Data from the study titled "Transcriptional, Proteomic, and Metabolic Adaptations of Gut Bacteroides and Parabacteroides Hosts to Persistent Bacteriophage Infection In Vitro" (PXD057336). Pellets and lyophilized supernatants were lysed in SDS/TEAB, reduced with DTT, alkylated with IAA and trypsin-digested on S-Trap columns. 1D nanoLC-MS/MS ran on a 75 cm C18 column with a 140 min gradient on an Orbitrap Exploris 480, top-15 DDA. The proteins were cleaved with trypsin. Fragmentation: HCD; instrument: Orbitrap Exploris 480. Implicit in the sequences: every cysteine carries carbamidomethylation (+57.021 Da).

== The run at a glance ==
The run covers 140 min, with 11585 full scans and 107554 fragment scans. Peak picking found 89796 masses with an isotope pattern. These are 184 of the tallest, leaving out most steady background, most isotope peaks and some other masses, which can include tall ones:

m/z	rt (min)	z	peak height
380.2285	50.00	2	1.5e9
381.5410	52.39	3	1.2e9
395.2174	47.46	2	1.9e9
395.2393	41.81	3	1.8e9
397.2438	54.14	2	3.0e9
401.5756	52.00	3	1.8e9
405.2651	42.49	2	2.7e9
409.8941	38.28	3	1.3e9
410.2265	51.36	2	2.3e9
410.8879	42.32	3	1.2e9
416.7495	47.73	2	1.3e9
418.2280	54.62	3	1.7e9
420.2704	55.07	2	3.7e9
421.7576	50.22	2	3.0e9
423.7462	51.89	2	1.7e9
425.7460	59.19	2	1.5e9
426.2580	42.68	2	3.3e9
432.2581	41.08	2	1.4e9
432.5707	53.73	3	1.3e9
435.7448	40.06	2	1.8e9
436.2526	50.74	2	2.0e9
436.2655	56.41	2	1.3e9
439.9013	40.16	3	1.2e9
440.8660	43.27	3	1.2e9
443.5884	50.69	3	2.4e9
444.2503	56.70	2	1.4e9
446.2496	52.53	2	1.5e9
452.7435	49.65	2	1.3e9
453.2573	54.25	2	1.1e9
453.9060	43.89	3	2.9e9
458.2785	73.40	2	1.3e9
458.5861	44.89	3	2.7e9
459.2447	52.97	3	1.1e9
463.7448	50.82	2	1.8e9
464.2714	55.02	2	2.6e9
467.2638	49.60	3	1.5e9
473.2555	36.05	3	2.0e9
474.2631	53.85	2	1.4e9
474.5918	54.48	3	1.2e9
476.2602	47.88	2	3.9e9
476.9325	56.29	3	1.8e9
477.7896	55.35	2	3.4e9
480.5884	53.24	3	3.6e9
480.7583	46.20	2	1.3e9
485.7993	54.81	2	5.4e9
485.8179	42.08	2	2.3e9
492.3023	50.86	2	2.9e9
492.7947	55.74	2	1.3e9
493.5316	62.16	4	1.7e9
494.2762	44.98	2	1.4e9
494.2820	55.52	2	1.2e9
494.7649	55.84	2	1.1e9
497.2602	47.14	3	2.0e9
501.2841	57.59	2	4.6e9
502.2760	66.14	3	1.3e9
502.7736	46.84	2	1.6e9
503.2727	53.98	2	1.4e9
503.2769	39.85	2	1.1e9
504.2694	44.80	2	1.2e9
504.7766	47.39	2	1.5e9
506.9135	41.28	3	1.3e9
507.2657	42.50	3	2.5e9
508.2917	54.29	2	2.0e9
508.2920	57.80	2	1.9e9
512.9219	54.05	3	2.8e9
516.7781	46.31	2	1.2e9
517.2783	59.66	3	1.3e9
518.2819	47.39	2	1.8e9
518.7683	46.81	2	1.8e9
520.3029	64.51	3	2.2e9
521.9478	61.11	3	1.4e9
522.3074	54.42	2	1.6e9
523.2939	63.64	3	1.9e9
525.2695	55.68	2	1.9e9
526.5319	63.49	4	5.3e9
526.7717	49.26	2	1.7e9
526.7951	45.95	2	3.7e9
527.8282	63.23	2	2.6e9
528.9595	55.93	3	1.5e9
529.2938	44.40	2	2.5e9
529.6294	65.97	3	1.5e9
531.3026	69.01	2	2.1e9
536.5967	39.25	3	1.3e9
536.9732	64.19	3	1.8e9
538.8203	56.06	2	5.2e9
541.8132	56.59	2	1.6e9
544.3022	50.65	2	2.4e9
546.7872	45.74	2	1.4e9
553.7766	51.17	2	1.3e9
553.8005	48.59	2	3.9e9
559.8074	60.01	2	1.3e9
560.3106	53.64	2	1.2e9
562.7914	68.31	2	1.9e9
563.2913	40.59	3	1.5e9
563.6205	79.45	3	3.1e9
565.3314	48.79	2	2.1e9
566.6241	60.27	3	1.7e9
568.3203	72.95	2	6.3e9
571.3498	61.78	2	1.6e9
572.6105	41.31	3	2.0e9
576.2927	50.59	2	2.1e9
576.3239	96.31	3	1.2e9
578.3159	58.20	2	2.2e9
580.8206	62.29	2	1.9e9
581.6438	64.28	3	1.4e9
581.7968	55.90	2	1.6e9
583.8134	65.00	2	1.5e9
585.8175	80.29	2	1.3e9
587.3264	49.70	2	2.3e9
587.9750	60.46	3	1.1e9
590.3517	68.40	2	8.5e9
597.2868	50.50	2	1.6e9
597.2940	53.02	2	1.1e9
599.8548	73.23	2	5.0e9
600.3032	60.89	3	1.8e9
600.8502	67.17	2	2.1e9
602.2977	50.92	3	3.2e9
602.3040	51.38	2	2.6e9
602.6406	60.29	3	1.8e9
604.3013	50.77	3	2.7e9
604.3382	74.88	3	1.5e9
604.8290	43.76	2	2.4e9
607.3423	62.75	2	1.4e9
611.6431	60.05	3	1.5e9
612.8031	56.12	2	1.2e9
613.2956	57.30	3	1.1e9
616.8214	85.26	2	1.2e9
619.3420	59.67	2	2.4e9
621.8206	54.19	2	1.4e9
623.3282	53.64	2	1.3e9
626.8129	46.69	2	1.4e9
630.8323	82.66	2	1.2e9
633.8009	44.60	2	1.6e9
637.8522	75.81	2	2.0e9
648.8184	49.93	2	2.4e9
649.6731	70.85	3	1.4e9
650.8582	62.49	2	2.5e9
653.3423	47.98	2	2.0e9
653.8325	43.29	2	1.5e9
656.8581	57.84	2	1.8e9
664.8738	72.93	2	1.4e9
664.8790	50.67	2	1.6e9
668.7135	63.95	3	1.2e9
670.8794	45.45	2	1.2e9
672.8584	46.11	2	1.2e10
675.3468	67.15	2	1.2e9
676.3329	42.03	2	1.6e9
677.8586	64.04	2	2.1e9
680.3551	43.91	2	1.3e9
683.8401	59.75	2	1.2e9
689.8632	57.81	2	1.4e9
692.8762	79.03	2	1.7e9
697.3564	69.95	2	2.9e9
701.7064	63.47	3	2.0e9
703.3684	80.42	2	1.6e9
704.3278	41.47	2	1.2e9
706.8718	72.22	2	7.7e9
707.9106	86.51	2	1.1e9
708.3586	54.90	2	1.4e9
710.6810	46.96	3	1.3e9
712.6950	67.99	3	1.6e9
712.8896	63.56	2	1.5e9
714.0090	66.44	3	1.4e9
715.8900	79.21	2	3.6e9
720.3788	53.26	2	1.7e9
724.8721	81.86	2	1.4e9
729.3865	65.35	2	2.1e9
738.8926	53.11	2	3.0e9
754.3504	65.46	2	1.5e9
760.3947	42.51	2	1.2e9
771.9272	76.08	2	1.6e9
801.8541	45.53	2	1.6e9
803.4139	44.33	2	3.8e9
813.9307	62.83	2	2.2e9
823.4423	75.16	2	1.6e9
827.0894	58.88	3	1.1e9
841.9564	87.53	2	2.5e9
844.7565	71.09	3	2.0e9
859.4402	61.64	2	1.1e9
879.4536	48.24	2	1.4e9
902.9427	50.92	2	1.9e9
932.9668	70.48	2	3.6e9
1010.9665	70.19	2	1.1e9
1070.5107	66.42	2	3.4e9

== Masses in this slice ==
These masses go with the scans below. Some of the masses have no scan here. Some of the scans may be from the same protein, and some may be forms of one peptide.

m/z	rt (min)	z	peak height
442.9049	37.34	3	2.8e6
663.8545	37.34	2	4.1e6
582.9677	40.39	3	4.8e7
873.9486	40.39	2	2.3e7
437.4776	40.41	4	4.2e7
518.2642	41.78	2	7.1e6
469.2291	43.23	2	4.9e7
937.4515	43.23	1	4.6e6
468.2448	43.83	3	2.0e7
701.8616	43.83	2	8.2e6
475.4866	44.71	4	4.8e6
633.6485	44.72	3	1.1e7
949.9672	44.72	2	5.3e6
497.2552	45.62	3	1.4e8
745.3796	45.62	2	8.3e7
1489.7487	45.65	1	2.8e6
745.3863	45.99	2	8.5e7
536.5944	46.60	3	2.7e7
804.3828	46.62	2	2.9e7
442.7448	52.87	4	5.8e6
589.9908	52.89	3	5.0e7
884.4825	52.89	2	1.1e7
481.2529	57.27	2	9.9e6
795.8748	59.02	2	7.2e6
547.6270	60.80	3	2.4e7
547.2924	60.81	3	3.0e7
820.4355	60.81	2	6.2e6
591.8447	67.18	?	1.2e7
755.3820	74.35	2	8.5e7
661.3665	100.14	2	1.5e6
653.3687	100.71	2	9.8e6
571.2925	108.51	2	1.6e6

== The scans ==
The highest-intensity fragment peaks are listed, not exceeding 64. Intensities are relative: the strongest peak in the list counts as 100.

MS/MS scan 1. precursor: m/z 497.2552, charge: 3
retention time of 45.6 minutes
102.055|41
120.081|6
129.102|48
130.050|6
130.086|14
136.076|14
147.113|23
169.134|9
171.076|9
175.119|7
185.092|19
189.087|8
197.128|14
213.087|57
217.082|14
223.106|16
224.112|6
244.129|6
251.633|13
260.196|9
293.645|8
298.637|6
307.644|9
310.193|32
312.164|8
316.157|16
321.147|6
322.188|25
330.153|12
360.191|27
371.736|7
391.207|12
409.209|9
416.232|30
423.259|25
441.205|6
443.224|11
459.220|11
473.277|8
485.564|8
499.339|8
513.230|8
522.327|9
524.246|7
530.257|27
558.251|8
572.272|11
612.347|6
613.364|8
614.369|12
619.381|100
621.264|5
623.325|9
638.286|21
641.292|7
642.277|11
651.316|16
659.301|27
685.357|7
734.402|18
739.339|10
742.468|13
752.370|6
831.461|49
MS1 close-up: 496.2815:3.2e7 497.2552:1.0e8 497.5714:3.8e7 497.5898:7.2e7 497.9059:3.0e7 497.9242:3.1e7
Assignment: TDKNAEPDPVYIK (confidence 99%)
Source protein: Aspartokinase (DWX27_07675, A0A412PB61, Bacteroides intestinalis)
Ions assigned: 102.055 [Imm-E], 129.102 [y1-H2O], 130.086 [y1-NH3], 136.076 [Imm-Y], 147.113 [y1], 169.134 [int. PV-CO], 185.092 [int. PD-CO], 189.087 [a2], 197.128 [int. PV], 213.087 [int. PD], 217.082 [b2], 244.129 [int. DK], 260.196 [y2], 310.193 [y5++], 321.147 [b6-H2O++], 330.153 [b6++], 360.191 [int. PVY], 409.209 [int. PDPV], 416.232 [y7++], 423.259 [y3], 441.205 [b4-H2O], 443.224 [int. KNAE], 459.220 [b4], 473.277 [int. PVYI], 513.230 [b5-NH3], 522.327 [y4], 530.257 [b5], 572.272 [int. PDPVY], 619.381 [y5], 641.292 [b6-H2O], 642.277 [b6-NH3], 659.301 [b6], 685.357 [int. PDPVYI], 734.402 [y6], 831.461 [y7]
Probably co-isolated: YRAPYTTNSDFR (3+, m/z 497.57): 175.119 [y1], 322.188 [y2], 391.207 [b3], 524.246 [y4], 638.286 [y5], 739.339 [y6], 752.370 [b6]

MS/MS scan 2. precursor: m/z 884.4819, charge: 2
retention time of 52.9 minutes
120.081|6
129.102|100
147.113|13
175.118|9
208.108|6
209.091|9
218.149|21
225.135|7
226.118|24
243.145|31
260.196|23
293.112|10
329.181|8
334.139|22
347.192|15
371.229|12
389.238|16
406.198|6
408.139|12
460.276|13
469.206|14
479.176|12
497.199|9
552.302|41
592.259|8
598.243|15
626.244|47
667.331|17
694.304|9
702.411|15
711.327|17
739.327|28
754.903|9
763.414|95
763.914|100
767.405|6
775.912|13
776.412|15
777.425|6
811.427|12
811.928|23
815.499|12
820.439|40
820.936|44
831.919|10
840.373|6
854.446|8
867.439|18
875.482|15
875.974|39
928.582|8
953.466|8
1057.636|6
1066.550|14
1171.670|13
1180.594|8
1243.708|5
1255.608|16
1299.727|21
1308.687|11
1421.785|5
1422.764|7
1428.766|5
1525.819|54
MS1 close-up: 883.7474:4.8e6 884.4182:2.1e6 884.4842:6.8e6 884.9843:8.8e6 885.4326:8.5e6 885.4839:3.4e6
Assignment: KNPEGANEIINKLEAK (confidence 99%)
Source protein: Aspartokinase (DWX27_07675, A0A412PB61, Bacteroides intestinalis)
Ions assigned: 129.102 [y1-H2O], 147.113 [y1], 218.149 [y2], 225.135 [b2-H2O], 226.118 [b2-NH3], 243.145 [b2], 329.181 [y3-H2O], 347.192 [y3], 371.229 [int. KLE], 460.276 [y4], 469.206 [int. PEGAN], 598.243 [int. PEGANE], 702.411 [y6], 754.903 [y14-NH3++], 763.414 [y14++], 763.914 [y14++ iso1], 767.405 [b14-NH3++], 775.912 [b14++], 776.412 [b14++ iso1], 811.427 [b15++], 811.928 [y15-NH3++], 815.499 [y7], 820.439 [y15++], 820.936 [y15++ iso1], 875.482 [precursor-H2O++], 875.974 [precursor-NH3++], 928.582 [y8], 953.466 [b9], 1066.550 [b10], 1171.670 [y10], 1180.594 [b11], 1299.727 [y12], 1308.687 [b12], 1421.785 [b13], 1428.766 [y13], 1525.819 [y14]

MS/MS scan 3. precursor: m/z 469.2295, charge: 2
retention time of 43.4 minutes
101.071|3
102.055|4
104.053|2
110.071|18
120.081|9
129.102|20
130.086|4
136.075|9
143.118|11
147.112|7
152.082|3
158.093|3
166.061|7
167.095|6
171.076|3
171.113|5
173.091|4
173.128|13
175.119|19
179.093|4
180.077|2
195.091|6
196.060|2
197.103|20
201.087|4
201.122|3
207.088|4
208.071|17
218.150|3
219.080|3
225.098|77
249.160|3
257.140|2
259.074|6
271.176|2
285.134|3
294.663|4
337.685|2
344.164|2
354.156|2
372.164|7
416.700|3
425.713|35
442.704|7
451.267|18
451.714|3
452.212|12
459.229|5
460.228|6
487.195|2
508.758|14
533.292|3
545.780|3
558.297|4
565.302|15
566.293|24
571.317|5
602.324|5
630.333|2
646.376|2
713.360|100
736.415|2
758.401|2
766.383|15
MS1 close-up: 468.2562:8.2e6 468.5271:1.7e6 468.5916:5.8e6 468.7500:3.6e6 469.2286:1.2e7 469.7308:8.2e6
Assignment: SHFDYIR (confidence 99%)
Source protein: Aspartokinase (DWX27_07675, A0A412PB61, Bacteroides intestinalis)
Ions assigned: 110.071 [Imm-H], 120.081 [Imm-F], 136.075 [Imm-Y], 158.093 [y1-NH3], 175.119 [y1], 197.103 [a2], 207.088 [b2-H2O], 225.098 [b2], 257.140 [int. HF-CO], 271.176 [y2-NH3], 285.134 [int. HF], 354.156 [b3-H2O], 372.164 [b3], 425.713 [y6++], 451.267 [y3], 460.228 [precursor-H2O++], 487.195 [b4], 566.293 [y4], 713.360 [y5]

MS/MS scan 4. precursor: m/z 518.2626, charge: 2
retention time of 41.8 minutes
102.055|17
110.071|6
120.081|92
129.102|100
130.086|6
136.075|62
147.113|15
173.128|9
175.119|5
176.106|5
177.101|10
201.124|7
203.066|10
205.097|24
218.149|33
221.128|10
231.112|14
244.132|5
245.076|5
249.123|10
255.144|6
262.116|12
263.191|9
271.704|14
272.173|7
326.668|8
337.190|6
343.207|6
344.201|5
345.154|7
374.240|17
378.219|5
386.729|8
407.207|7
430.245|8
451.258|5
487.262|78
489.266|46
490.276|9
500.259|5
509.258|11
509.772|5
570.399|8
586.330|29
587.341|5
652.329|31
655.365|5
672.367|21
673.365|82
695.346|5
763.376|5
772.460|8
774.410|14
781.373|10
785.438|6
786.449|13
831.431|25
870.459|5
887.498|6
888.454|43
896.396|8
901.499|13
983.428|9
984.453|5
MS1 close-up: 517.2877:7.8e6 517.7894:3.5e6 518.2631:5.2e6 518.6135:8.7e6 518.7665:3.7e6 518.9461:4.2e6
Assignment: FGGTSVGSAPR (confidence 99%)
Source protein: Aspartokinase (DWX27_07675, A0A412PB61, Bacteroides intestinalis)
Ions assigned: 120.081 [Imm-F], 175.119 [y1], 177.101 [a2], 205.097 [b2], 244.132 [y5++], 255.144 [y2-NH3], 262.116 [b3], 272.173 [y2], 337.190 [y7++], 343.207 [y3], 345.154 [b4-H2O], 407.207 [y9-H2O++], 430.245 [y4], 487.262 [y5], 509.258 [precursor-H2O++], 586.330 [y6], 673.365 [y7], 774.410 [y8], 831.431 [y9], 888.454 [y10]

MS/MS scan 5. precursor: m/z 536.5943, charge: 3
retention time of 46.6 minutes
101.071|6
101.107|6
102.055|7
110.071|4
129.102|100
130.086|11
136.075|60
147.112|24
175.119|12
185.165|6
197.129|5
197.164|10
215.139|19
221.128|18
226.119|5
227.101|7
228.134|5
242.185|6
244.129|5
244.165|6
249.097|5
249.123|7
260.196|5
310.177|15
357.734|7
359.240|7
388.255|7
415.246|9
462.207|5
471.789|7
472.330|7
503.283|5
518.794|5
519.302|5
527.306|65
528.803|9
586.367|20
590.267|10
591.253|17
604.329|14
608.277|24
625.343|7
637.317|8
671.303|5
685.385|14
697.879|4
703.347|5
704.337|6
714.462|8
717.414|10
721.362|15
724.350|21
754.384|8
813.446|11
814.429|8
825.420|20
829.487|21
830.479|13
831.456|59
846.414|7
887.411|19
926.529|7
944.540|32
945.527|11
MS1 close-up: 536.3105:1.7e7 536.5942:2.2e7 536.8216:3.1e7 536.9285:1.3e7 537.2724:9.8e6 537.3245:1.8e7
Assignment: QHVNELYSTPEYK (confidence 99%)
Source protein: Aspartokinase (DWX27_07675, A0A412PB61, Bacteroides intestinalis)
Ions assigned: 101.071 [a1], 101.107 [Imm-K], 102.055 [Imm-E], 110.071 [Imm-H], 129.102 [y1-H2O], 130.086 [y1-NH3], 136.075 [Imm-Y], 147.112 [y1], 249.097 [b2-NH3], 310.177 [y2], 462.207 [b4-NH3], 590.267 [b5-H2O], 591.253 [b5-NH3], 608.277 [b5], 637.317 [y5], 703.347 [b6-H2O], 704.337 [b6-NH3], 721.362 [b6], 724.350 [y6], 887.411 [y7]
Probably co-isolated: ELDKNLALR (2+, m/z 536.31): 175.119 [y1], 359.240 [y3], 586.367 [y5], 714.462 [y6], 829.487 [y7]

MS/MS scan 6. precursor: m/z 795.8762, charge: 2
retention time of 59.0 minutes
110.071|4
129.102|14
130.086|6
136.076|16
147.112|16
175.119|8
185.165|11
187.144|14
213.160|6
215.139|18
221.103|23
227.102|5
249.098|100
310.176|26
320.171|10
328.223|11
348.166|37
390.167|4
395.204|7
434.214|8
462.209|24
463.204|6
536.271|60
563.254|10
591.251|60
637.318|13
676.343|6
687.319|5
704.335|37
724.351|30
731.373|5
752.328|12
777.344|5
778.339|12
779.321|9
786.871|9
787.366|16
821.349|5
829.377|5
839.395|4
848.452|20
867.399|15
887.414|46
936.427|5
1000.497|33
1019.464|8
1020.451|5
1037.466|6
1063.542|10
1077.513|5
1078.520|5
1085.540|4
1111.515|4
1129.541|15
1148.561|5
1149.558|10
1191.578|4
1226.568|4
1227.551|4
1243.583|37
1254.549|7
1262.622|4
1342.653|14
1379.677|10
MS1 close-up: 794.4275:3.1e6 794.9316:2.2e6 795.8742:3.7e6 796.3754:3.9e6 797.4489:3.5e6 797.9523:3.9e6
Relative to scan 5, this peptide measures about 17.02 Da lighter. The peaks in common include scan 5's y1, y2, y5, y6 and y7. Shifted by that mass: scan 5's b5 to 591.251, b6 to 704.335.
Assignment: [Gln->pyro-Glu]-QHVNELYSTPEYK (confidence 99%)
Source protein: Aspartokinase (DWX27_07675, A0A412PB61, Bacteroides intestinalis)
Ions assigned: 110.071 [Imm-H], 129.102 [y1-H2O], 130.086 [y1-NH3], 136.076 [Imm-Y], 147.112 [y1], 221.103 [a2], 227.102 [int. PE], 249.098 [b2], 310.176 [y2], 320.171 [a3], 348.166 [b3], 390.167 [int. PEY], 434.214 [a4], 462.209 [b4], 536.271 [y4], 563.254 [a5], 591.251 [b5], 637.318 [y5], 676.343 [a6], 704.335 [b6], 724.351 [y6], 786.871 [precursor-H2O++], 787.366 [precursor-NH3++], 867.399 [b7], 887.414 [y7], 936.427 [b8-H2O], 1000.497 [y8], 1037.466 [b9-H2O], 1129.541 [y9], 1243.583 [y10], 1342.653 [y11]

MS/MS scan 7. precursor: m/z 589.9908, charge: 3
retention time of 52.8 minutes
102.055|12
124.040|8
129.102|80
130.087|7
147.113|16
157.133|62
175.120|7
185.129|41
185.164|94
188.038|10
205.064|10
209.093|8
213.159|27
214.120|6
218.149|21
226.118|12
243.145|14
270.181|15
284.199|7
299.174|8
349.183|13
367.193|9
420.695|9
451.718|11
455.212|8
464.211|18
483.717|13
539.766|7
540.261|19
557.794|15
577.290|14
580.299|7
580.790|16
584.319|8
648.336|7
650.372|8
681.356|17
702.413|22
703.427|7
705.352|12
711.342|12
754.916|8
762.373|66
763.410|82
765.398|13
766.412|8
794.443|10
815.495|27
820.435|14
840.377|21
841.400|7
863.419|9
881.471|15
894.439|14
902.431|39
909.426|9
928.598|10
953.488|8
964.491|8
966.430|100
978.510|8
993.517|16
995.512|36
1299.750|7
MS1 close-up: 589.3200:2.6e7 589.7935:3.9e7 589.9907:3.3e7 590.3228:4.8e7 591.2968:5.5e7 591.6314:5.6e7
The same neutral mass as scan 2, at another charge and at about the same time. Recurring here: that scan's b2, y1, y2, y6, y7, y8, y14++ and y15++.
Assignment: KNPEGANEIINKLEAK (confidence 99%)
Source protein: Aspartokinase (DWX27_07675, A0A412PB61, Bacteroides intestinalis)
Ions assigned: 102.055 [Imm-E], 129.102 [y1-H2O], 130.087 [y1-NH3], 147.113 [y1], 218.149 [y2], 226.118 [b2-NH3], 243.145 [b2], 420.695 [b8++], 584.319 [precursor-NH3+++], 650.372 [y12++], 702.413 [y6], 711.342 [b7], 763.410 [y14++], 815.495 [y7], 820.435 [y15++], 840.377 [b8], 928.598 [y8]
Probably co-isolated: VIGM[Oxidation]GGALDSSR (2+, m/z 589.79): 175.120 [y1], 213.159 [b2], 270.181 [b3], 349.183 [y3], 464.211 [y4], 577.290 [y5], 705.352 [y7], 762.373 [y8], 966.430 [y10]

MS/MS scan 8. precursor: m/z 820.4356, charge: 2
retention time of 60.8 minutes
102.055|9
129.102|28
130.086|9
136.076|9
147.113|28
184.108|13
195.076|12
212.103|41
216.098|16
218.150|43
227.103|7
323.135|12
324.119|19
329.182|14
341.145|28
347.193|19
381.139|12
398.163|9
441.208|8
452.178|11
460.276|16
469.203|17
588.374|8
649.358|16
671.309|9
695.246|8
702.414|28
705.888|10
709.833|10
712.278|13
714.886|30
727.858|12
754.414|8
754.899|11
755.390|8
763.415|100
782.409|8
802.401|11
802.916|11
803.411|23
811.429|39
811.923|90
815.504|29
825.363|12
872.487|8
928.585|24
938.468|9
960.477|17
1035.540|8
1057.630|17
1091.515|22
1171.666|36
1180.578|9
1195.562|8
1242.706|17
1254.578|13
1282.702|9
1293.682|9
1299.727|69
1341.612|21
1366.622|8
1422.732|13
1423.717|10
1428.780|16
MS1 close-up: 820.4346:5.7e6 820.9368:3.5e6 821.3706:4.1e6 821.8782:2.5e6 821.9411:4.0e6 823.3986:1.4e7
Against scan 2, the neutral mass is about 128.09 Da lighter. The peaks in common include that scan's y4, y6, y7, y8, y10, y12, y13 and y14++. Shifted by that mass: scan 2's b9 to 825.363 (b8 here), b10 to 938.468 (b9 here), b12 to 1180.578 (b11 here), b13 to 1293.682 (b12 here).
Assignment: NPEGANEIINKLEAK (confidence 99%)
Source protein: Aspartokinase (DWX27_07675, A0A412PB61, Bacteroides intestinalis)
Ions assigned: 102.055 [Imm-E], 129.102 [y1-H2O], 130.086 [y1-NH3], 147.113 [y1], 184.108 [a2], 195.076 [b2-NH3], 212.103 [b2], 218.150 [y2], 227.103 [int. PE], 323.135 [b3-H2O], 324.119 [b3-NH3], 329.182 [y3-H2O], 341.145 [b3], 347.193 [y3], 381.139 [b4-NH3], 398.163 [b4], 441.208 [a5], 452.178 [b5-NH3], 460.276 [y4], 469.203 [b5], 588.374 [y5], 702.414 [y6], 705.888 [y13-H2O++], 712.278 [b7], 714.886 [y13++], 754.414 [y14-H2O++], 754.899 [y14-NH3++], 763.415 [y14++], 811.429 [precursor-H2O++], 811.923 [precursor-NH3++], 815.504 [y7], 825.363 [b8], 928.585 [y8], 938.468 [b9], 1057.630 [y9], 1171.666 [y10], 1180.578 [b11], 1242.706 [y11], 1282.702 [y12-NH3], 1293.682 [b12], 1299.727 [y12], 1422.732 [b13], 1428.780 [y13]
Probably co-isolated: VSLSYMSSHPELYK (2+, m/z 820.90): 649.358 [y5], 960.477 [y8], 1091.515 [y9], 1254.578 [y10], 1341.612 [y11]

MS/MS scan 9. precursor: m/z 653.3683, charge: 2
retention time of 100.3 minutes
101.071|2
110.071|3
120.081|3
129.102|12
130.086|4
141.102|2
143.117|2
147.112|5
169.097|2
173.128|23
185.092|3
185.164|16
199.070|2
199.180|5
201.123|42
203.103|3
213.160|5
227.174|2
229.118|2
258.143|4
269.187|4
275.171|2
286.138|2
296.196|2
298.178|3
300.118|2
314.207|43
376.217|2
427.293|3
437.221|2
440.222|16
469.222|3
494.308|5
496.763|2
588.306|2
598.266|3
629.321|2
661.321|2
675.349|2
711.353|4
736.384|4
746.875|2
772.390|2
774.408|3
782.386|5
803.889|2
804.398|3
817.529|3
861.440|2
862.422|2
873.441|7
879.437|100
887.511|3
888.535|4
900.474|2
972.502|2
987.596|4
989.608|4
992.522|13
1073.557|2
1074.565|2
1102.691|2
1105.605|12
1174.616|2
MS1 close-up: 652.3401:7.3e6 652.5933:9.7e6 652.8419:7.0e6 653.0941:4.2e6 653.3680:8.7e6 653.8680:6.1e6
Assignment: SILLPALEYMR (confidence 99%)
Source protein: Aspartokinase (DWX27_07675, A0A412PB61, Bacteroides intestinalis)
Ions assigned: 141.102 [int. PA-CO], 169.097 [int. PA], 173.128 [a2], 199.180 [int. IL-CO], 201.123 [b2], 227.174 [int. IL], 296.196 [b3-H2O], 314.207 [b3], 427.293 [b4], 440.222 [y7++], 469.222 [y3], 496.763 [y8++], 598.266 [y4], 711.353 [y5], 782.386 [y6], 879.437 [y7], 992.522 [y8], 1105.605 [y9]
Probably co-isolated: VLNDKFGILDGLM[Oxidation]TTVHSTTATQK (4+, m/z 652.34): 147.112 [y1], 213.160 [b2], 275.171 [y2], 376.217 [y3], 736.384 [y7], 774.408 [b7], 873.441 [y8], 1073.557 [y10]

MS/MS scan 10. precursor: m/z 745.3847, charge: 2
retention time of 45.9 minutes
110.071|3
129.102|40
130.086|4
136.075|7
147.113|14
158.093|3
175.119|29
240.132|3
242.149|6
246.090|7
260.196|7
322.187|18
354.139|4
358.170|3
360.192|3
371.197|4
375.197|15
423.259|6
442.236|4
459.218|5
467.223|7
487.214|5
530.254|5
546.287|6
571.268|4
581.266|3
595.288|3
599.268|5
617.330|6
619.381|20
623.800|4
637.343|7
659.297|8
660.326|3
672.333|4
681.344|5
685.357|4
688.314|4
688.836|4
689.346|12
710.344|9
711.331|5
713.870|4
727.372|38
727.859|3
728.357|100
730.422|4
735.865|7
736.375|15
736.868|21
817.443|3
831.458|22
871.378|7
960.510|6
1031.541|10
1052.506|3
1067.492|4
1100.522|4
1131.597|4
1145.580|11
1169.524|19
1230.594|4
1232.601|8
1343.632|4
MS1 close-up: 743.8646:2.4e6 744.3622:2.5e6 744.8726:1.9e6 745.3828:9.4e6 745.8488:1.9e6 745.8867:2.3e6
The same neutral mass as scan 1, in a different charge state and at about the same time. Recurring here: scan 1's b4, b5, b6, y1, y2, y3, y5 and y7.
Assignment: TDKNAEPDPVYIK (confidence 90%)
Source protein: Aspartokinase (DWX27_07675, A0A412PB61, Bacteroides intestinalis)
Ions assigned: 129.102 [y1-H2O], 130.086 [y1-NH3], 136.075 [Imm-Y], 147.113 [y1], 260.196 [y2], 358.170 [int. DKN], 360.192 [int. PVY], 423.259 [y3], 459.218 [b4], 530.254 [b5], 619.381 [y5], 637.343 [y11++], 659.297 [b6], 672.333 [b12++], 685.357 [int. PDPVYI], 736.375 [precursor-H2O++], 736.868 [precursor-NH3++], 831.458 [y7], 871.378 [b8], 960.510 [y8], 1031.541 [y9], 1067.492 [b10], 1145.580 [y10], 1343.632 [b12]

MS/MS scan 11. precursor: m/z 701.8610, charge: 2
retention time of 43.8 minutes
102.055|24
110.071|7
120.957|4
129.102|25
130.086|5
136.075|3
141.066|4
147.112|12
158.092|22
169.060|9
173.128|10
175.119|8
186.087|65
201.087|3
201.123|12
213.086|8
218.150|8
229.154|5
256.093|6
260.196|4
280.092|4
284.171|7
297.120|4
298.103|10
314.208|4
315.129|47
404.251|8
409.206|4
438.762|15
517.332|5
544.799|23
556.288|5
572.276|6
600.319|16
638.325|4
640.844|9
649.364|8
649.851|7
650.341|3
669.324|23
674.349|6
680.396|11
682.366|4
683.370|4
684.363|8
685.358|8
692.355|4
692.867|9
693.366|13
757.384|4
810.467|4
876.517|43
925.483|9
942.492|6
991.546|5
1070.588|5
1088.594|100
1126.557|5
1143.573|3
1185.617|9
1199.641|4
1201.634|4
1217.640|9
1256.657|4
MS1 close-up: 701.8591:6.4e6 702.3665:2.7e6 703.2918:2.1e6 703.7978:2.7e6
Assignment: NAEPDPVYIKEK (confidence 99%)
Source protein: Aspartokinase (DWX27_07675, A0A412PB61, Bacteroides intestinalis)
Ions assigned: 102.055 [Imm-E], 129.102 [y1-H2O], 130.086 [y1-NH3], 136.075 [Imm-Y], 147.112 [y1], 158.092 [a2], 169.060 [b2-NH3], 186.087 [b2], 201.087 [int. AE], 213.086 [int. PD], 297.120 [b3-H2O], 298.103 [b3-NH3], 315.129 [b3], 404.251 [y3], 409.206 [int. PDPV], 438.762 [y7++], 517.332 [y4], 544.799 [y9++], 600.319 [y10-H2O++], 680.396 [y5], 685.358 [int. PDPVYI], 876.517 [y7], 991.546 [y8], 1070.588 [y9-H2O], 1088.594 [y9], 1217.640 [y10]
Probably co-isolated: SILYDKELQHR (2+, m/z 701.38): 175.119 [y1], 201.123 [b2], 314.208 [b3], 682.366 [y5], 925.483 [y7], 1201.634 [y9]

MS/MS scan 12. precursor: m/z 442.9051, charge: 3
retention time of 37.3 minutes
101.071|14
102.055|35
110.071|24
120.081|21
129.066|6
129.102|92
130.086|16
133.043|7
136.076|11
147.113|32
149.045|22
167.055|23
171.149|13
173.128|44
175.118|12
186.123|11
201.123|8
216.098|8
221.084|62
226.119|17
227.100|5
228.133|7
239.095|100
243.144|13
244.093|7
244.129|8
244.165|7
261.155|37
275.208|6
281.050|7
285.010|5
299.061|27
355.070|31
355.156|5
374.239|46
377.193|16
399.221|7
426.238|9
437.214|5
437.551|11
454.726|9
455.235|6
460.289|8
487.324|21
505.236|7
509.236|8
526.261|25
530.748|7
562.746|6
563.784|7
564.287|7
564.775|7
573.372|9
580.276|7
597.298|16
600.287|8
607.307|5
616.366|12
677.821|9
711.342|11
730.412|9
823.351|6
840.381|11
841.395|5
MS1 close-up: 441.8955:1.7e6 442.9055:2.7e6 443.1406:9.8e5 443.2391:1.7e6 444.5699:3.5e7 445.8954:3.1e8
Relative to scan 2, this peptide measures about 441.26 Da lighter. Recurring here: that scan's b2 and y1. Shifted by that mass: that scan's y6 to 261.155 (y2 here), y7 to 374.239 (y3 here), y8 to 487.324 (y4 here), y10 to 730.412 (y6 here).
Assignment: KNPEGANEIINK (confidence 99%)
Source protein: Aspartokinase (DWX27_07675, A0A412PB61, Bacteroides intestinalis)
Ions assigned: 102.055 [Imm-E], 129.102 [y1-H2O], 130.086 [y1-NH3], 147.113 [y1], 226.119 [b2-NH3], 243.144 [b2], 244.129 [y2-NH3], 244.165 [y4++], 261.155 [y2], 374.239 [y3], 487.324 [y4], 509.236 [b5-NH3], 526.261 [b5], 580.276 [b6-NH3], 597.298 [b6], 616.366 [y5], 711.342 [b7], 730.412 [y6], 823.351 [b8-NH3], 840.381 [b8]

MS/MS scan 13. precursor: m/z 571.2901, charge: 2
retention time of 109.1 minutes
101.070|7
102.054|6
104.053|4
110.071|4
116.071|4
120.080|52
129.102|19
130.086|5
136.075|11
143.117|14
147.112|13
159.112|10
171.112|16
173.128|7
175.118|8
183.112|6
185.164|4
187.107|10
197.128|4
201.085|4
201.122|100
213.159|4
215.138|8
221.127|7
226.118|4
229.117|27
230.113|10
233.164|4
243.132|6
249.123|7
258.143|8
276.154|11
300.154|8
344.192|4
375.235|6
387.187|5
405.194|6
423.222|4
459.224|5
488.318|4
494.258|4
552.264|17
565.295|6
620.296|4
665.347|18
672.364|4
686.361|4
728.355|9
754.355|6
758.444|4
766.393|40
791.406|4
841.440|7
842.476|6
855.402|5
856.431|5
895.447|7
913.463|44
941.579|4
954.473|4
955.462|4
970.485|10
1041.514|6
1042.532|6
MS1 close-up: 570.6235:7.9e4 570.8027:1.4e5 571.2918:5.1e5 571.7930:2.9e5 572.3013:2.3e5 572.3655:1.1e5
Assignment: DLFTLFEEK (confidence 99%)
Source protein: Aspartokinase (DWX27_07675, A0A412PB61, Bacteroides intestinalis)
Ions assigned: 102.054 [Imm-E], 120.080 [Imm-F], 129.102 [y1-H2O], 130.086 [y1-NH3], 147.112 [y1], 197.128 [int. TL-H2O], 201.122 [a2], 215.138 [int. TL], 221.127 [int. FT-CO], 229.117 [b2], 249.123 [int. FT], 258.143 [y2-H2O], 276.154 [y2], 387.187 [y3-H2O], 405.194 [y3], 459.224 [b4-H2O], 552.264 [y4], 665.347 [y5], 766.393 [y6], 895.447 [y7-H2O], 913.463 [y7]
Probably co-isolated: VAELYAAFEK (2+, m/z 570.80): 171.112 [b2], 300.154 [b3], 423.222 [y3], 494.258 [y4], 565.295 [y5], 728.355 [y6], 841.440 [y7], 970.485 [y8], 1041.514 [y9]

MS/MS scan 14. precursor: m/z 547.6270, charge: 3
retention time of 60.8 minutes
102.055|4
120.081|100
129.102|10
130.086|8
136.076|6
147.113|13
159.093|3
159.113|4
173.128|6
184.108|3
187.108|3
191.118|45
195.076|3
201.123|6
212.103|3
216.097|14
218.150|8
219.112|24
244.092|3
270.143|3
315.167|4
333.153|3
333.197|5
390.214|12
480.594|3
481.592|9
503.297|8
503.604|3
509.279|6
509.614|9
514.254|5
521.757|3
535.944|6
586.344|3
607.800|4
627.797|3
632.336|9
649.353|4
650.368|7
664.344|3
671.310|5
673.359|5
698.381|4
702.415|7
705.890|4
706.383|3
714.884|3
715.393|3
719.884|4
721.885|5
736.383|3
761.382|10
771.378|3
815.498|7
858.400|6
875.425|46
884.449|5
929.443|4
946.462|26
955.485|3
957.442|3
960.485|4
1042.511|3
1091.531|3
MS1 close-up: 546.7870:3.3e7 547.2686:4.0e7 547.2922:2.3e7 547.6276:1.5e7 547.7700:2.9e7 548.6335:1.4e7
Assignment: NPEGANEIINKLEAK selected as M+1 (confidence 90%)
Source protein: Aspartokinase (DWX27_07675, A0A412PB61, Bacteroides intestinalis)
Ions assigned: 102.055 [Imm-E], 129.102 [y1-H2O], 130.086 [y1-NH3], 147.113 [y1], 184.108 [a2], 195.076 [b2-NH3], 201.123 [y2-NH3], 212.103 [b2], 218.150 [y2], 509.279 [y14+++], 509.614 [y14+++ iso1], 650.368 [y12++], 702.415 [y6], 705.890 [y13-H2O++], 714.884 [y13++], 815.498 [y7]

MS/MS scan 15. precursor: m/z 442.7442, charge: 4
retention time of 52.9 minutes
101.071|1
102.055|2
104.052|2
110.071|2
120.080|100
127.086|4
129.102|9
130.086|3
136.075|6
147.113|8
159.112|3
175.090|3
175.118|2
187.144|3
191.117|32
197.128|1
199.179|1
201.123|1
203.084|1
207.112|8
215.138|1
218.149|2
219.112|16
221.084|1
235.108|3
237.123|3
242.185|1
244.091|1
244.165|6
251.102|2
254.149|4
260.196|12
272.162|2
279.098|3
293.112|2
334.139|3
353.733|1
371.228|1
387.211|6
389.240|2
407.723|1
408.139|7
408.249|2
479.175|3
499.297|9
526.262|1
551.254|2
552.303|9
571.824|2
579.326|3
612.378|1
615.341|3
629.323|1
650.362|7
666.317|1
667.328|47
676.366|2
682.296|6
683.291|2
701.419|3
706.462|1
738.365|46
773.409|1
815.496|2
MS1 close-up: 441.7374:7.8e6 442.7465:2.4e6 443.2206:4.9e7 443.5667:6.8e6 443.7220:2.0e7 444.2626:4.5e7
The same neutral mass as scan 2, in a different charge state and at about the same time. The peaks in common include that scan's y1, y2 and y7.
Assignment: KNPEGANEIINKLEAK (confidence 90%)
Source protein: Aspartokinase (DWX27_07675, A0A412PB61, Bacteroides intestinalis)
Ions assigned: 102.055 [Imm-E], 129.102 [y1-H2O], 130.086 [y1-NH3], 147.113 [y1], 201.123 [y2-NH3], 218.149 [y2], 408.249 [y7++], 526.262 [b5], 650.362 [y12++], 815.496 [y7]
Probably co-isolated: FADYELK (2+, m/z 443.22): 219.112 [b2], 260.196 [y2], 334.139 [b3], 389.240 [y3], 552.303 [y4], 667.328 [y5], 738.365 [y6]

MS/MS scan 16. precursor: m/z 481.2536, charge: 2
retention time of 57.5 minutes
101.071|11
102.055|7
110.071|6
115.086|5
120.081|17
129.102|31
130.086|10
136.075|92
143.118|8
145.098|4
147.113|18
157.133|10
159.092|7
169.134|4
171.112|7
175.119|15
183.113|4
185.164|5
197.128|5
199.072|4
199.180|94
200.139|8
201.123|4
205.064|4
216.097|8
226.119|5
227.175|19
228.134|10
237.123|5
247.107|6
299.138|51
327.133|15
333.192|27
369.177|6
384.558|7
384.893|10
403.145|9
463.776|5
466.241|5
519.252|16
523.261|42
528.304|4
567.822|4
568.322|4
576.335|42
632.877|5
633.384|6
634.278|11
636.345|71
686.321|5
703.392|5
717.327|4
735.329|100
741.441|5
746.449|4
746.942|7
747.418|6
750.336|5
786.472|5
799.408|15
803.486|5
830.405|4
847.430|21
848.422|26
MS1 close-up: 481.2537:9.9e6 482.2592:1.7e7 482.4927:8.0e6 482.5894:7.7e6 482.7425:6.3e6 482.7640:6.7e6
Assignment: LITDGEWK (confidence 99%)
Source protein: Aspartokinase (DWX27_07675, A0A412PB61, Bacteroides intestinalis)
Ions assigned: 102.055 [Imm-E], 129.102 [y1-H2O], 130.086 [y1-NH3], 147.113 [y1], 159.092 [Imm-W], 199.180 [a2], 227.175 [b2], 333.192 [y2], 403.145 [int. TDGE], 519.252 [y4], 634.278 [y5], 735.329 [y6], 830.405 [y7-H2O]

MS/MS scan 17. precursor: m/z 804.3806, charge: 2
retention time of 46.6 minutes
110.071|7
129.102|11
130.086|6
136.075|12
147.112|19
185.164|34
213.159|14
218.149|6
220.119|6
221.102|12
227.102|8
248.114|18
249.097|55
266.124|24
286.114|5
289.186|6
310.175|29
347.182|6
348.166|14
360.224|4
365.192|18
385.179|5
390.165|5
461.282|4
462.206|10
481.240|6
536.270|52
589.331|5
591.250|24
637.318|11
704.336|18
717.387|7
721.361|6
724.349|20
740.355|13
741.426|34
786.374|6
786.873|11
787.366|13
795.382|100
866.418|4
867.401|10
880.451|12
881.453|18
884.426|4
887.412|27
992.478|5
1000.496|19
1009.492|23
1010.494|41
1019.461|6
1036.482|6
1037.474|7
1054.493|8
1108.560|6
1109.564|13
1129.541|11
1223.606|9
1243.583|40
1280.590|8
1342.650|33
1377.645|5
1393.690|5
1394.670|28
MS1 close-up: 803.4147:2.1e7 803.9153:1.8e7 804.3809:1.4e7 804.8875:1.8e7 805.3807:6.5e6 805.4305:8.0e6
The same neutral mass as scan 5, in a different charge state and at about the same time. Shared peaks include scan 5's b6, y1, y2, y5, y6 and y7.
Assignment: QHVNELYSTPEYK (confidence 90%)
Source protein: Aspartokinase (DWX27_07675, A0A412PB61, Bacteroides intestinalis)
Ions assigned: 110.071 [Imm-H], 129.102 [y1-H2O], 130.086 [y1-NH3], 136.075 [Imm-Y], 147.112 [y1], 227.102 [int. PE], 248.114 [b2-H2O], 249.097 [b2-NH3], 266.124 [b2], 310.175 [y2], 347.182 [b3-H2O], 348.166 [b3-NH3], 365.192 [b3], 390.165 [int. PEY], 462.206 [b4-NH3], 536.270 [y4], 591.250 [b5-NH3], 637.318 [y5], 704.336 [b6-NH3], 721.361 [b6], 724.349 [y6], 740.355 [y12++], 795.382 [precursor-H2O++], 866.418 [b7-H2O], 867.401 [b7-NH3], 884.426 [b7], 887.412 [y7], 1000.496 [y8], 1054.493 [b9-H2O], 1129.541 [y9], 1243.583 [y10], 1280.590 [b11-H2O], 1342.650 [y11]
Probably co-isolated: IVGNNVEYQQTAAAK (2+, m/z 803.41): 213.159 [b2], 218.149 [y2], 289.186 [y3], 360.224 [y4], 589.331 [y6], 717.387 [y7], 880.451 [y8], 1009.492 [y9], 1108.560 [y10]

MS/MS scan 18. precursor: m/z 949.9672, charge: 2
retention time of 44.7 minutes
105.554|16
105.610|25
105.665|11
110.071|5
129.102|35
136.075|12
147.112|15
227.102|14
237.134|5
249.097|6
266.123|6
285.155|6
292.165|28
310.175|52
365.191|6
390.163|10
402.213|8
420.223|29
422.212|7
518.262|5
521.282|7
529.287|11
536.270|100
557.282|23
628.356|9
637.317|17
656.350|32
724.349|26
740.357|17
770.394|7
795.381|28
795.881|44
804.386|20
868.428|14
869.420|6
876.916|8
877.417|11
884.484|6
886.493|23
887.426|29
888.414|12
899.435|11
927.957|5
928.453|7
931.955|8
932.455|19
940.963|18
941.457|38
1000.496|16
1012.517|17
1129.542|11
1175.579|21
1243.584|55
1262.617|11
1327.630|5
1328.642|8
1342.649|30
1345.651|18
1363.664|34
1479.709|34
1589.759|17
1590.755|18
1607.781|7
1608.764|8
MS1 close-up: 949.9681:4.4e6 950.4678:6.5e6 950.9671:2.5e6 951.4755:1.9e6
Against scan 5, this peptide measures about 291.16 Da heavier. Shared peaks include scan 5's y1, y2, y5 and y6. Shifted by that mass: scan 5's b5 to 899.435 (b7 here), b6 to 1012.517 (b8 here).
Assignment: YKQHVNELYSTPEYK (confidence 99%)
Source protein: Aspartokinase (DWX27_07675, A0A412PB61, Bacteroides intestinalis)
Ions assigned: 110.071 [Imm-H], 129.102 [y1-H2O], 136.075 [Imm-Y], 147.112 [y1], 227.102 [int. PE], 237.134 [int. HV], 266.123 [int. QH], 292.165 [b2], 310.175 [y2], 365.191 [int. QHV], 390.163 [int. PEY], 402.213 [b3-H2O], 420.223 [b3], 518.262 [y4-H2O], 529.287 [a4], 536.270 [y4], 557.282 [b4], 628.356 [a5], 637.317 [y5], 656.350 [b5], 724.349 [y6], 740.357 [y12++], 770.394 [b6], 795.381 [b13++], 795.881 [y13-NH3++], 804.386 [y13++], 868.428 [y14++], 876.916 [b14++], 877.417 [b14++ iso1], 899.435 [b7], 940.963 [precursor-H2O++], 941.457 [precursor-NH3++], 1000.496 [y8], 1012.517 [b8], 1129.542 [y9], 1175.579 [b9], 1243.584 [y10], 1262.617 [b10], 1342.649 [y11], 1345.651 [b11-H2O], 1363.664 [b11], 1479.709 [y12], 1589.759 [b13], 1590.755 [b13 iso1]

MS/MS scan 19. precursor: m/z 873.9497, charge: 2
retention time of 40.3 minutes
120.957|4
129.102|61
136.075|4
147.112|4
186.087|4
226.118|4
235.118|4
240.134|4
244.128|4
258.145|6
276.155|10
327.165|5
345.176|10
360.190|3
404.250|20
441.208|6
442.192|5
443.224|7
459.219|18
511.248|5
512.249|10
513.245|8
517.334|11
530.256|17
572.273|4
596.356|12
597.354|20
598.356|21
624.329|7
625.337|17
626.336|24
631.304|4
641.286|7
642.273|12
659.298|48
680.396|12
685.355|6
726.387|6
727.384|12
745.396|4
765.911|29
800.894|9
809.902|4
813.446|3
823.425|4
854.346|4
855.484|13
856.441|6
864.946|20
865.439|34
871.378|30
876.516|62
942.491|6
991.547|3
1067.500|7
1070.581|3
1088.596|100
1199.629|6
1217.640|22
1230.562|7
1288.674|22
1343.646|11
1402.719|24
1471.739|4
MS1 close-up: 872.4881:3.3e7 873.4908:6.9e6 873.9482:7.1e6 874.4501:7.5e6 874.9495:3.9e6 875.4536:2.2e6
Against scan 10, the neutral mass is about 257.13 Da heavier. Shared peaks include scan 10's b4, b5, b6, b8, b10, b12 and y1. Moved by the same mass, divided by the ion's charge: that scan's b12++ to 800.894 (b14++ here), y2 to 517.334 (y4 here), y3 to 680.396 (y5 here), y5 to 876.516 (y7 here), y7 to 1088.596 (y9 here).
Assignment: TDKNAEPDPVYIKEK (confidence 99%)
Source protein: Aspartokinase (DWX27_07675, A0A412PB61, Bacteroides intestinalis)
Ions assigned: 129.102 [y1-H2O], 136.075 [Imm-Y], 147.112 [y1], 186.087 [int. NA], 244.128 [int. DK], 258.145 [y2-H2O], 276.155 [y2], 327.165 [b3-H2O], 345.176 [b3], 360.190 [int. PVY], 404.250 [y3], 441.208 [b4-H2O], 442.192 [b4-NH3], 443.224 [int. KNAE], 459.219 [b4], 512.249 [b5-H2O], 517.334 [y4], 530.256 [b5], 572.273 [int. PDPVY], 631.304 [a6], 641.286 [b6-H2O], 642.273 [b6-NH3], 659.298 [b6], 680.396 [y5], 685.355 [int. PDPVYI], 765.911 [y13++], 800.894 [b14++], 823.425 [y14++], 854.346 [b8-NH3], 864.946 [precursor-H2O++], 865.439 [precursor-NH3++], 871.378 [b8], 876.516 [y7], 991.547 [y8], 1067.500 [b10], 1070.581 [y9-H2O], 1088.596 [y9], 1199.629 [y10-H2O], 1217.640 [y10], 1230.562 [b11], 1288.674 [y11], 1343.646 [b12], 1402.719 [y12], 1471.739 [b13]

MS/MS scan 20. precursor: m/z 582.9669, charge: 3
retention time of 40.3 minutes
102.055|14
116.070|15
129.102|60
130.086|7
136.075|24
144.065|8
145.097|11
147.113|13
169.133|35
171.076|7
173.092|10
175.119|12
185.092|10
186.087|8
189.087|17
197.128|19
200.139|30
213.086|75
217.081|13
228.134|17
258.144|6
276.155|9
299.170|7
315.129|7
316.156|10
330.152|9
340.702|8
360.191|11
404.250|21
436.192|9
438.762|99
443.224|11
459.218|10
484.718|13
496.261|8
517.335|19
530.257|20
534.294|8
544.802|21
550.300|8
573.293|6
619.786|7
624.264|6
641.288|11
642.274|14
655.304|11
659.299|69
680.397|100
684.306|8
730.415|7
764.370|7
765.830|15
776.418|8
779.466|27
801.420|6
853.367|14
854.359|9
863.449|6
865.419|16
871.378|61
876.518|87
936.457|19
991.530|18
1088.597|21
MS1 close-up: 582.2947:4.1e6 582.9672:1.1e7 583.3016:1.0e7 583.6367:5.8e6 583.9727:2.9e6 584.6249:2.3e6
Same neutral mass as scan 19, at another charge and at about the same time. The peaks in common include scan 19's b8, y1, y2, y3, y4, y5, y7 and y9.
Assignment: TDKNAEPDPVYIKEK (confidence 99%)
Source protein: Aspartokinase (DWX27_07675, A0A412PB61, Bacteroides intestinalis)
Ions assigned: 102.055 [Imm-E], 129.102 [y1-H2O], 130.086 [y1-NH3], 136.075 [Imm-Y], 147.113 [y1], 169.133 [int. PV-CO], 173.092 [b3++], 185.092 [int. PD-CO], 186.087 [int. NA], 189.087 [a2], 197.128 [int. PV], 213.086 [int. PD], 217.081 [b2], 258.144 [y2-H2O], 276.155 [y2], 315.129 [int. NAE], 330.152 [b6++], 340.702 [y5++], 360.191 [int. PVY], 404.250 [y3], 436.192 [b8++], 438.762 [y7++], 443.224 [int. KNAE], 459.218 [b4], 484.718 [b9++], 517.335 [y4], 530.257 [b5], 534.294 [int. YIKE], 544.802 [y9++], 641.288 [b6-H2O], 642.274 [b6-NH3], 659.299 [b6], 680.397 [y5], 730.415 [int. PVYIKE], 779.466 [y6], 853.367 [b8-H2O], 854.359 [b8-NH3], 871.378 [b8], 876.518 [y7], 1088.597 [y9]
Probably co-isolated: NLATSQM[Oxidation]VQR (2+, m/z 582.30): 175.119 [y1], 228.134 [b2], 299.170 [b3], 764.370 [y6], 865.419 [y7], 936.457 [y8]

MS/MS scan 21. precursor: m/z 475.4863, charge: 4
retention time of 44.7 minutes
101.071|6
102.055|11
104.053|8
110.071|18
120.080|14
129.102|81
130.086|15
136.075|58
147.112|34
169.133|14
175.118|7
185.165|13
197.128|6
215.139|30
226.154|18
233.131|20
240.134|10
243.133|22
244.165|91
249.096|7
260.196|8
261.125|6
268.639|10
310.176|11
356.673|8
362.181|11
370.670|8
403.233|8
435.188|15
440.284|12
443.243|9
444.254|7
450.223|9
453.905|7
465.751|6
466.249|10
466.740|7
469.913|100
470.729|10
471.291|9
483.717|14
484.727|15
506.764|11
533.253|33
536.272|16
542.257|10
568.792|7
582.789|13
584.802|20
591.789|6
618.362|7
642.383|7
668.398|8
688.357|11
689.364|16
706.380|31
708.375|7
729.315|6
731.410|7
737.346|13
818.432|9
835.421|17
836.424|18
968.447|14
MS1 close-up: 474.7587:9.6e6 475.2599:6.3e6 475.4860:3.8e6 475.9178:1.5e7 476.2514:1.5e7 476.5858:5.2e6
Same neutral mass as scan 18, at another charge and at about the same time. Recurring here: that scan's y1, y2 and y4.
Assignment: YKQHVNELYSTPEYK (confidence 90%)
Source protein: Aspartokinase (DWX27_07675, A0A412PB61, Bacteroides intestinalis)
Ions assigned: 101.071 [Imm-Q], 102.055 [Imm-E], 110.071 [Imm-H], 129.102 [y1-H2O], 130.086 [y1-NH3], 136.075 [Imm-Y], 147.112 [y1], 268.639 [y4++], 310.176 [y2], 450.223 [b7++], 506.764 [b8++], 536.272 [y4]

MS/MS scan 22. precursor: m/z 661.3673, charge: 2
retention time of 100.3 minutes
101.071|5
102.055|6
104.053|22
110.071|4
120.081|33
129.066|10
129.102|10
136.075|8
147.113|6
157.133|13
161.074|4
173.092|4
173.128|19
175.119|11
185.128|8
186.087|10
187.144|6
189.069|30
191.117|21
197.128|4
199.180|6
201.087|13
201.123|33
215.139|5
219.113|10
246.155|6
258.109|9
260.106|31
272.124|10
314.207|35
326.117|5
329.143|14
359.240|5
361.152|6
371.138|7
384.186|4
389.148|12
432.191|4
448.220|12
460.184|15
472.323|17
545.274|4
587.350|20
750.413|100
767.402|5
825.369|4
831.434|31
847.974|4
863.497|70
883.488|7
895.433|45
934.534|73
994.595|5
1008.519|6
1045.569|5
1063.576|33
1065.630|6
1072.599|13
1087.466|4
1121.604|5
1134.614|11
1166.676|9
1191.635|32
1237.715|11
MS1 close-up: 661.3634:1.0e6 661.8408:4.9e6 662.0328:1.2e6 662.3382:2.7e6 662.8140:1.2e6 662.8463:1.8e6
Compared with scan 9, this peptide measures about 16.00 Da heavier. The peaks in common include that scan's b2 and b3. Moved by the same mass, divided by the ion's charge: that scan's y7 to 895.433, y7++ to 448.220, y8 to 1008.519, y9 to 1121.604.
Assignment: SILLPALEYM[Oxidation]R (confidence 90%)
Source protein: Aspartokinase (DWX27_07675, A0A412PB61, Bacteroides intestinalis)
Ions assigned: 102.055 [Imm-E], 104.053 [Imm-M], 136.075 [Imm-Y], 173.128 [a2], 175.119 [y1], 201.123 [b2], 314.207 [b3], 448.220 [y7++], 831.434 [y7-CH4SO], 895.433 [y7], 1008.519 [y8], 1121.604 [y9]
Probably co-isolated: MGAEAIYDLLAR (2+, m/z 661.84): 189.069 [b2], 246.155 [y2], 260.106 [b3], 359.240 [y3], 389.148 [b4], 460.184 [b5], 472.323 [y4], 587.350 [y5], 750.413 [y6], 863.497 [y7], 934.534 [y8], 1063.576 [y9], 1134.614 [y10], 1191.635 [y11]

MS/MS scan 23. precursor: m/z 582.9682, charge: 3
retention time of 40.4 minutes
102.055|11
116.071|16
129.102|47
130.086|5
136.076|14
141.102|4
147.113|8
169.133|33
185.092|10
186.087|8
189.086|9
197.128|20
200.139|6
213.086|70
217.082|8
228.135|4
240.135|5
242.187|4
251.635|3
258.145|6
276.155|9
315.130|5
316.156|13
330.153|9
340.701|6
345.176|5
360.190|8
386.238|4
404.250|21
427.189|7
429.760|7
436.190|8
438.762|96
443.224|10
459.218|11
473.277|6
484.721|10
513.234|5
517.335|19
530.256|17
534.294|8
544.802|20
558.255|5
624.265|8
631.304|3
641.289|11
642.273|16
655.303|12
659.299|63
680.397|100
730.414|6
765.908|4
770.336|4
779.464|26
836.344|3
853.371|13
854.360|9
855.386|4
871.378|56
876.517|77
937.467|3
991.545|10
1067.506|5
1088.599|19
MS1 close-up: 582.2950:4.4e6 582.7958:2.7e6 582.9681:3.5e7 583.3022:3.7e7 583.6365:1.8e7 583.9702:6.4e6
Same neutral mass as scan 19, at another charge and at about the same time. The peaks in common include scan 19's y2, y3, y4, y5, y7, y8, y9 and y13++.
Assignment: TDKNAEPDPVYIKEK (confidence 99%)
Source protein: Aspartokinase (DWX27_07675, A0A412PB61, Bacteroides intestinalis)
Ions assigned: 102.055 [Imm-E], 129.102 [y1-H2O], 130.086 [y1-NH3], 136.076 [Imm-Y], 147.113 [y1], 169.133 [int. PV-CO], 185.092 [int. PD-CO], 186.087 [int. NA], 189.086 [a2], 197.128 [int. PV], 213.086 [int. PD], 217.082 [b2], 242.187 [int. IK], 258.145 [y2-H2O], 276.155 [y2], 315.130 [int. NAE], 330.153 [b6++], 340.701 [y5++], 345.176 [b3], 360.190 [int. PVY], 386.238 [y3-H2O], 404.250 [y3], 427.189 [b8-H2O++], 429.760 [y7-H2O++], 436.190 [b8++], 438.762 [y7++], 443.224 [int. KNAE], 459.218 [b4], 473.277 [int. PVYI], 484.721 [b9++], 513.234 [b5-NH3], 517.335 [y4], 530.256 [b5], 534.294 [int. YIKE], 544.802 [y9++], 631.304 [a6], 641.289 [b6-H2O], 642.273 [b6-NH3], 659.299 [b6], 680.397 [y5], 730.414 [int. PVYIKE], 765.908 [y13++], 779.464 [y6], 853.371 [b8-H2O], 871.378 [b8], 876.517 [y7], 991.545 [y8], 1067.506 [b10], 1088.599 [y9]

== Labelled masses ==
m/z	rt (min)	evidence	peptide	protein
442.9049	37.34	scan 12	KNPEGANEIINK	Aspartokinase (A0A412PB61)
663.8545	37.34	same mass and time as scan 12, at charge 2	KNPEGANEIINK	Aspartokinase (A0A412PB61)
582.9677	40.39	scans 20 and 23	TDKNAEPDPVYIKEK	Aspartokinase (A0A412PB61)
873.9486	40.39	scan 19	TDKNAEPDPVYIKEK	Aspartokinase (A0A412PB61)
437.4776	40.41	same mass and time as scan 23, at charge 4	TDKNAEPDPVYIKEK	Aspartokinase (A0A412PB61)
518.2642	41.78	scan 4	FGGTSVGSAPR	Aspartokinase (A0A412PB61)
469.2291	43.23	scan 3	SHFDYIR	Aspartokinase (A0A412PB61)
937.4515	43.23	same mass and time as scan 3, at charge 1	SHFDYIR	Aspartokinase (A0A412PB61)
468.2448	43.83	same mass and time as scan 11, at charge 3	NAEPDPVYIKEK	Aspartokinase (A0A412PB61)
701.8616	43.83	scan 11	NAEPDPVYIKEK	Aspartokinase (A0A412PB61)
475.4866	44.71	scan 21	YKQHVNELYSTPEYK	Aspartokinase (A0A412PB61)
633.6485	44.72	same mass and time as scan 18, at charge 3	YKQHVNELYSTPEYK	Aspartokinase (A0A412PB61)
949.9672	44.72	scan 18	YKQHVNELYSTPEYK	Aspartokinase (A0A412PB61)
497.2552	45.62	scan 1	TDKNAEPDPVYIK	Aspartokinase (A0A412PB61)
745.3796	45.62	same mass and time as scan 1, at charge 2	TDKNAEPDPVYIK	Aspartokinase (A0A412PB61)
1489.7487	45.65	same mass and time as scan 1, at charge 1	TDKNAEPDPVYIK	Aspartokinase (A0A412PB61)
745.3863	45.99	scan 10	TDKNAEPDPVYIK	Aspartokinase (A0A412PB61)
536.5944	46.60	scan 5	QHVNELYSTPEYK	Aspartokinase (A0A412PB61)
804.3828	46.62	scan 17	QHVNELYSTPEYK	Aspartokinase (A0A412PB61)
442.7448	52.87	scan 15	KNPEGANEIINKLEAK	Aspartokinase (A0A412PB61)
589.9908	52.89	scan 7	KNPEGANEIINKLEAK	Aspartokinase (A0A412PB61)
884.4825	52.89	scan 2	KNPEGANEIINKLEAK	Aspartokinase (A0A412PB61)
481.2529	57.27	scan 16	LITDGEWK	Aspartokinase (A0A412PB61)
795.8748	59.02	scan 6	[Gln->pyro-Glu]-QHVNELYSTPEYK	Aspartokinase (A0A412PB61)
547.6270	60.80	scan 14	NPEGANEIINKLEAK selected as M+1	Aspartokinase (A0A412PB61)
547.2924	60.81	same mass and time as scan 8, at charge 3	NPEGANEIINKLEAK	Aspartokinase (A0A412PB61)
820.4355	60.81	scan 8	NPEGANEIINKLEAK	Aspartokinase (A0A412PB61)
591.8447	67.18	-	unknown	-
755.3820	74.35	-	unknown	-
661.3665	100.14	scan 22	SILLPALEYM[Oxidation]R	Aspartokinase (A0A412PB61)
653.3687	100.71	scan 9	SILLPALEYMR	Aspartokinase (A0A412PB61)
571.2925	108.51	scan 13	DLFTLFEEK	Aspartokinase (A0A412PB61)

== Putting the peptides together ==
- Scans 1, 2, 3, 4, 5, 6, 7, 8, 9, 10, 11, 12, 13, 14, 15, 16, 17, 18, 19, 20, 21, 22 and 23: 13 peptides of Aspartokinase (DWX27_07675, A0A412PB61, Bacteroides intestinalis). These scans cover residues 6-16, 23-30, 54-84, 93-99, 104-112 and 137-162 of its 439 residues.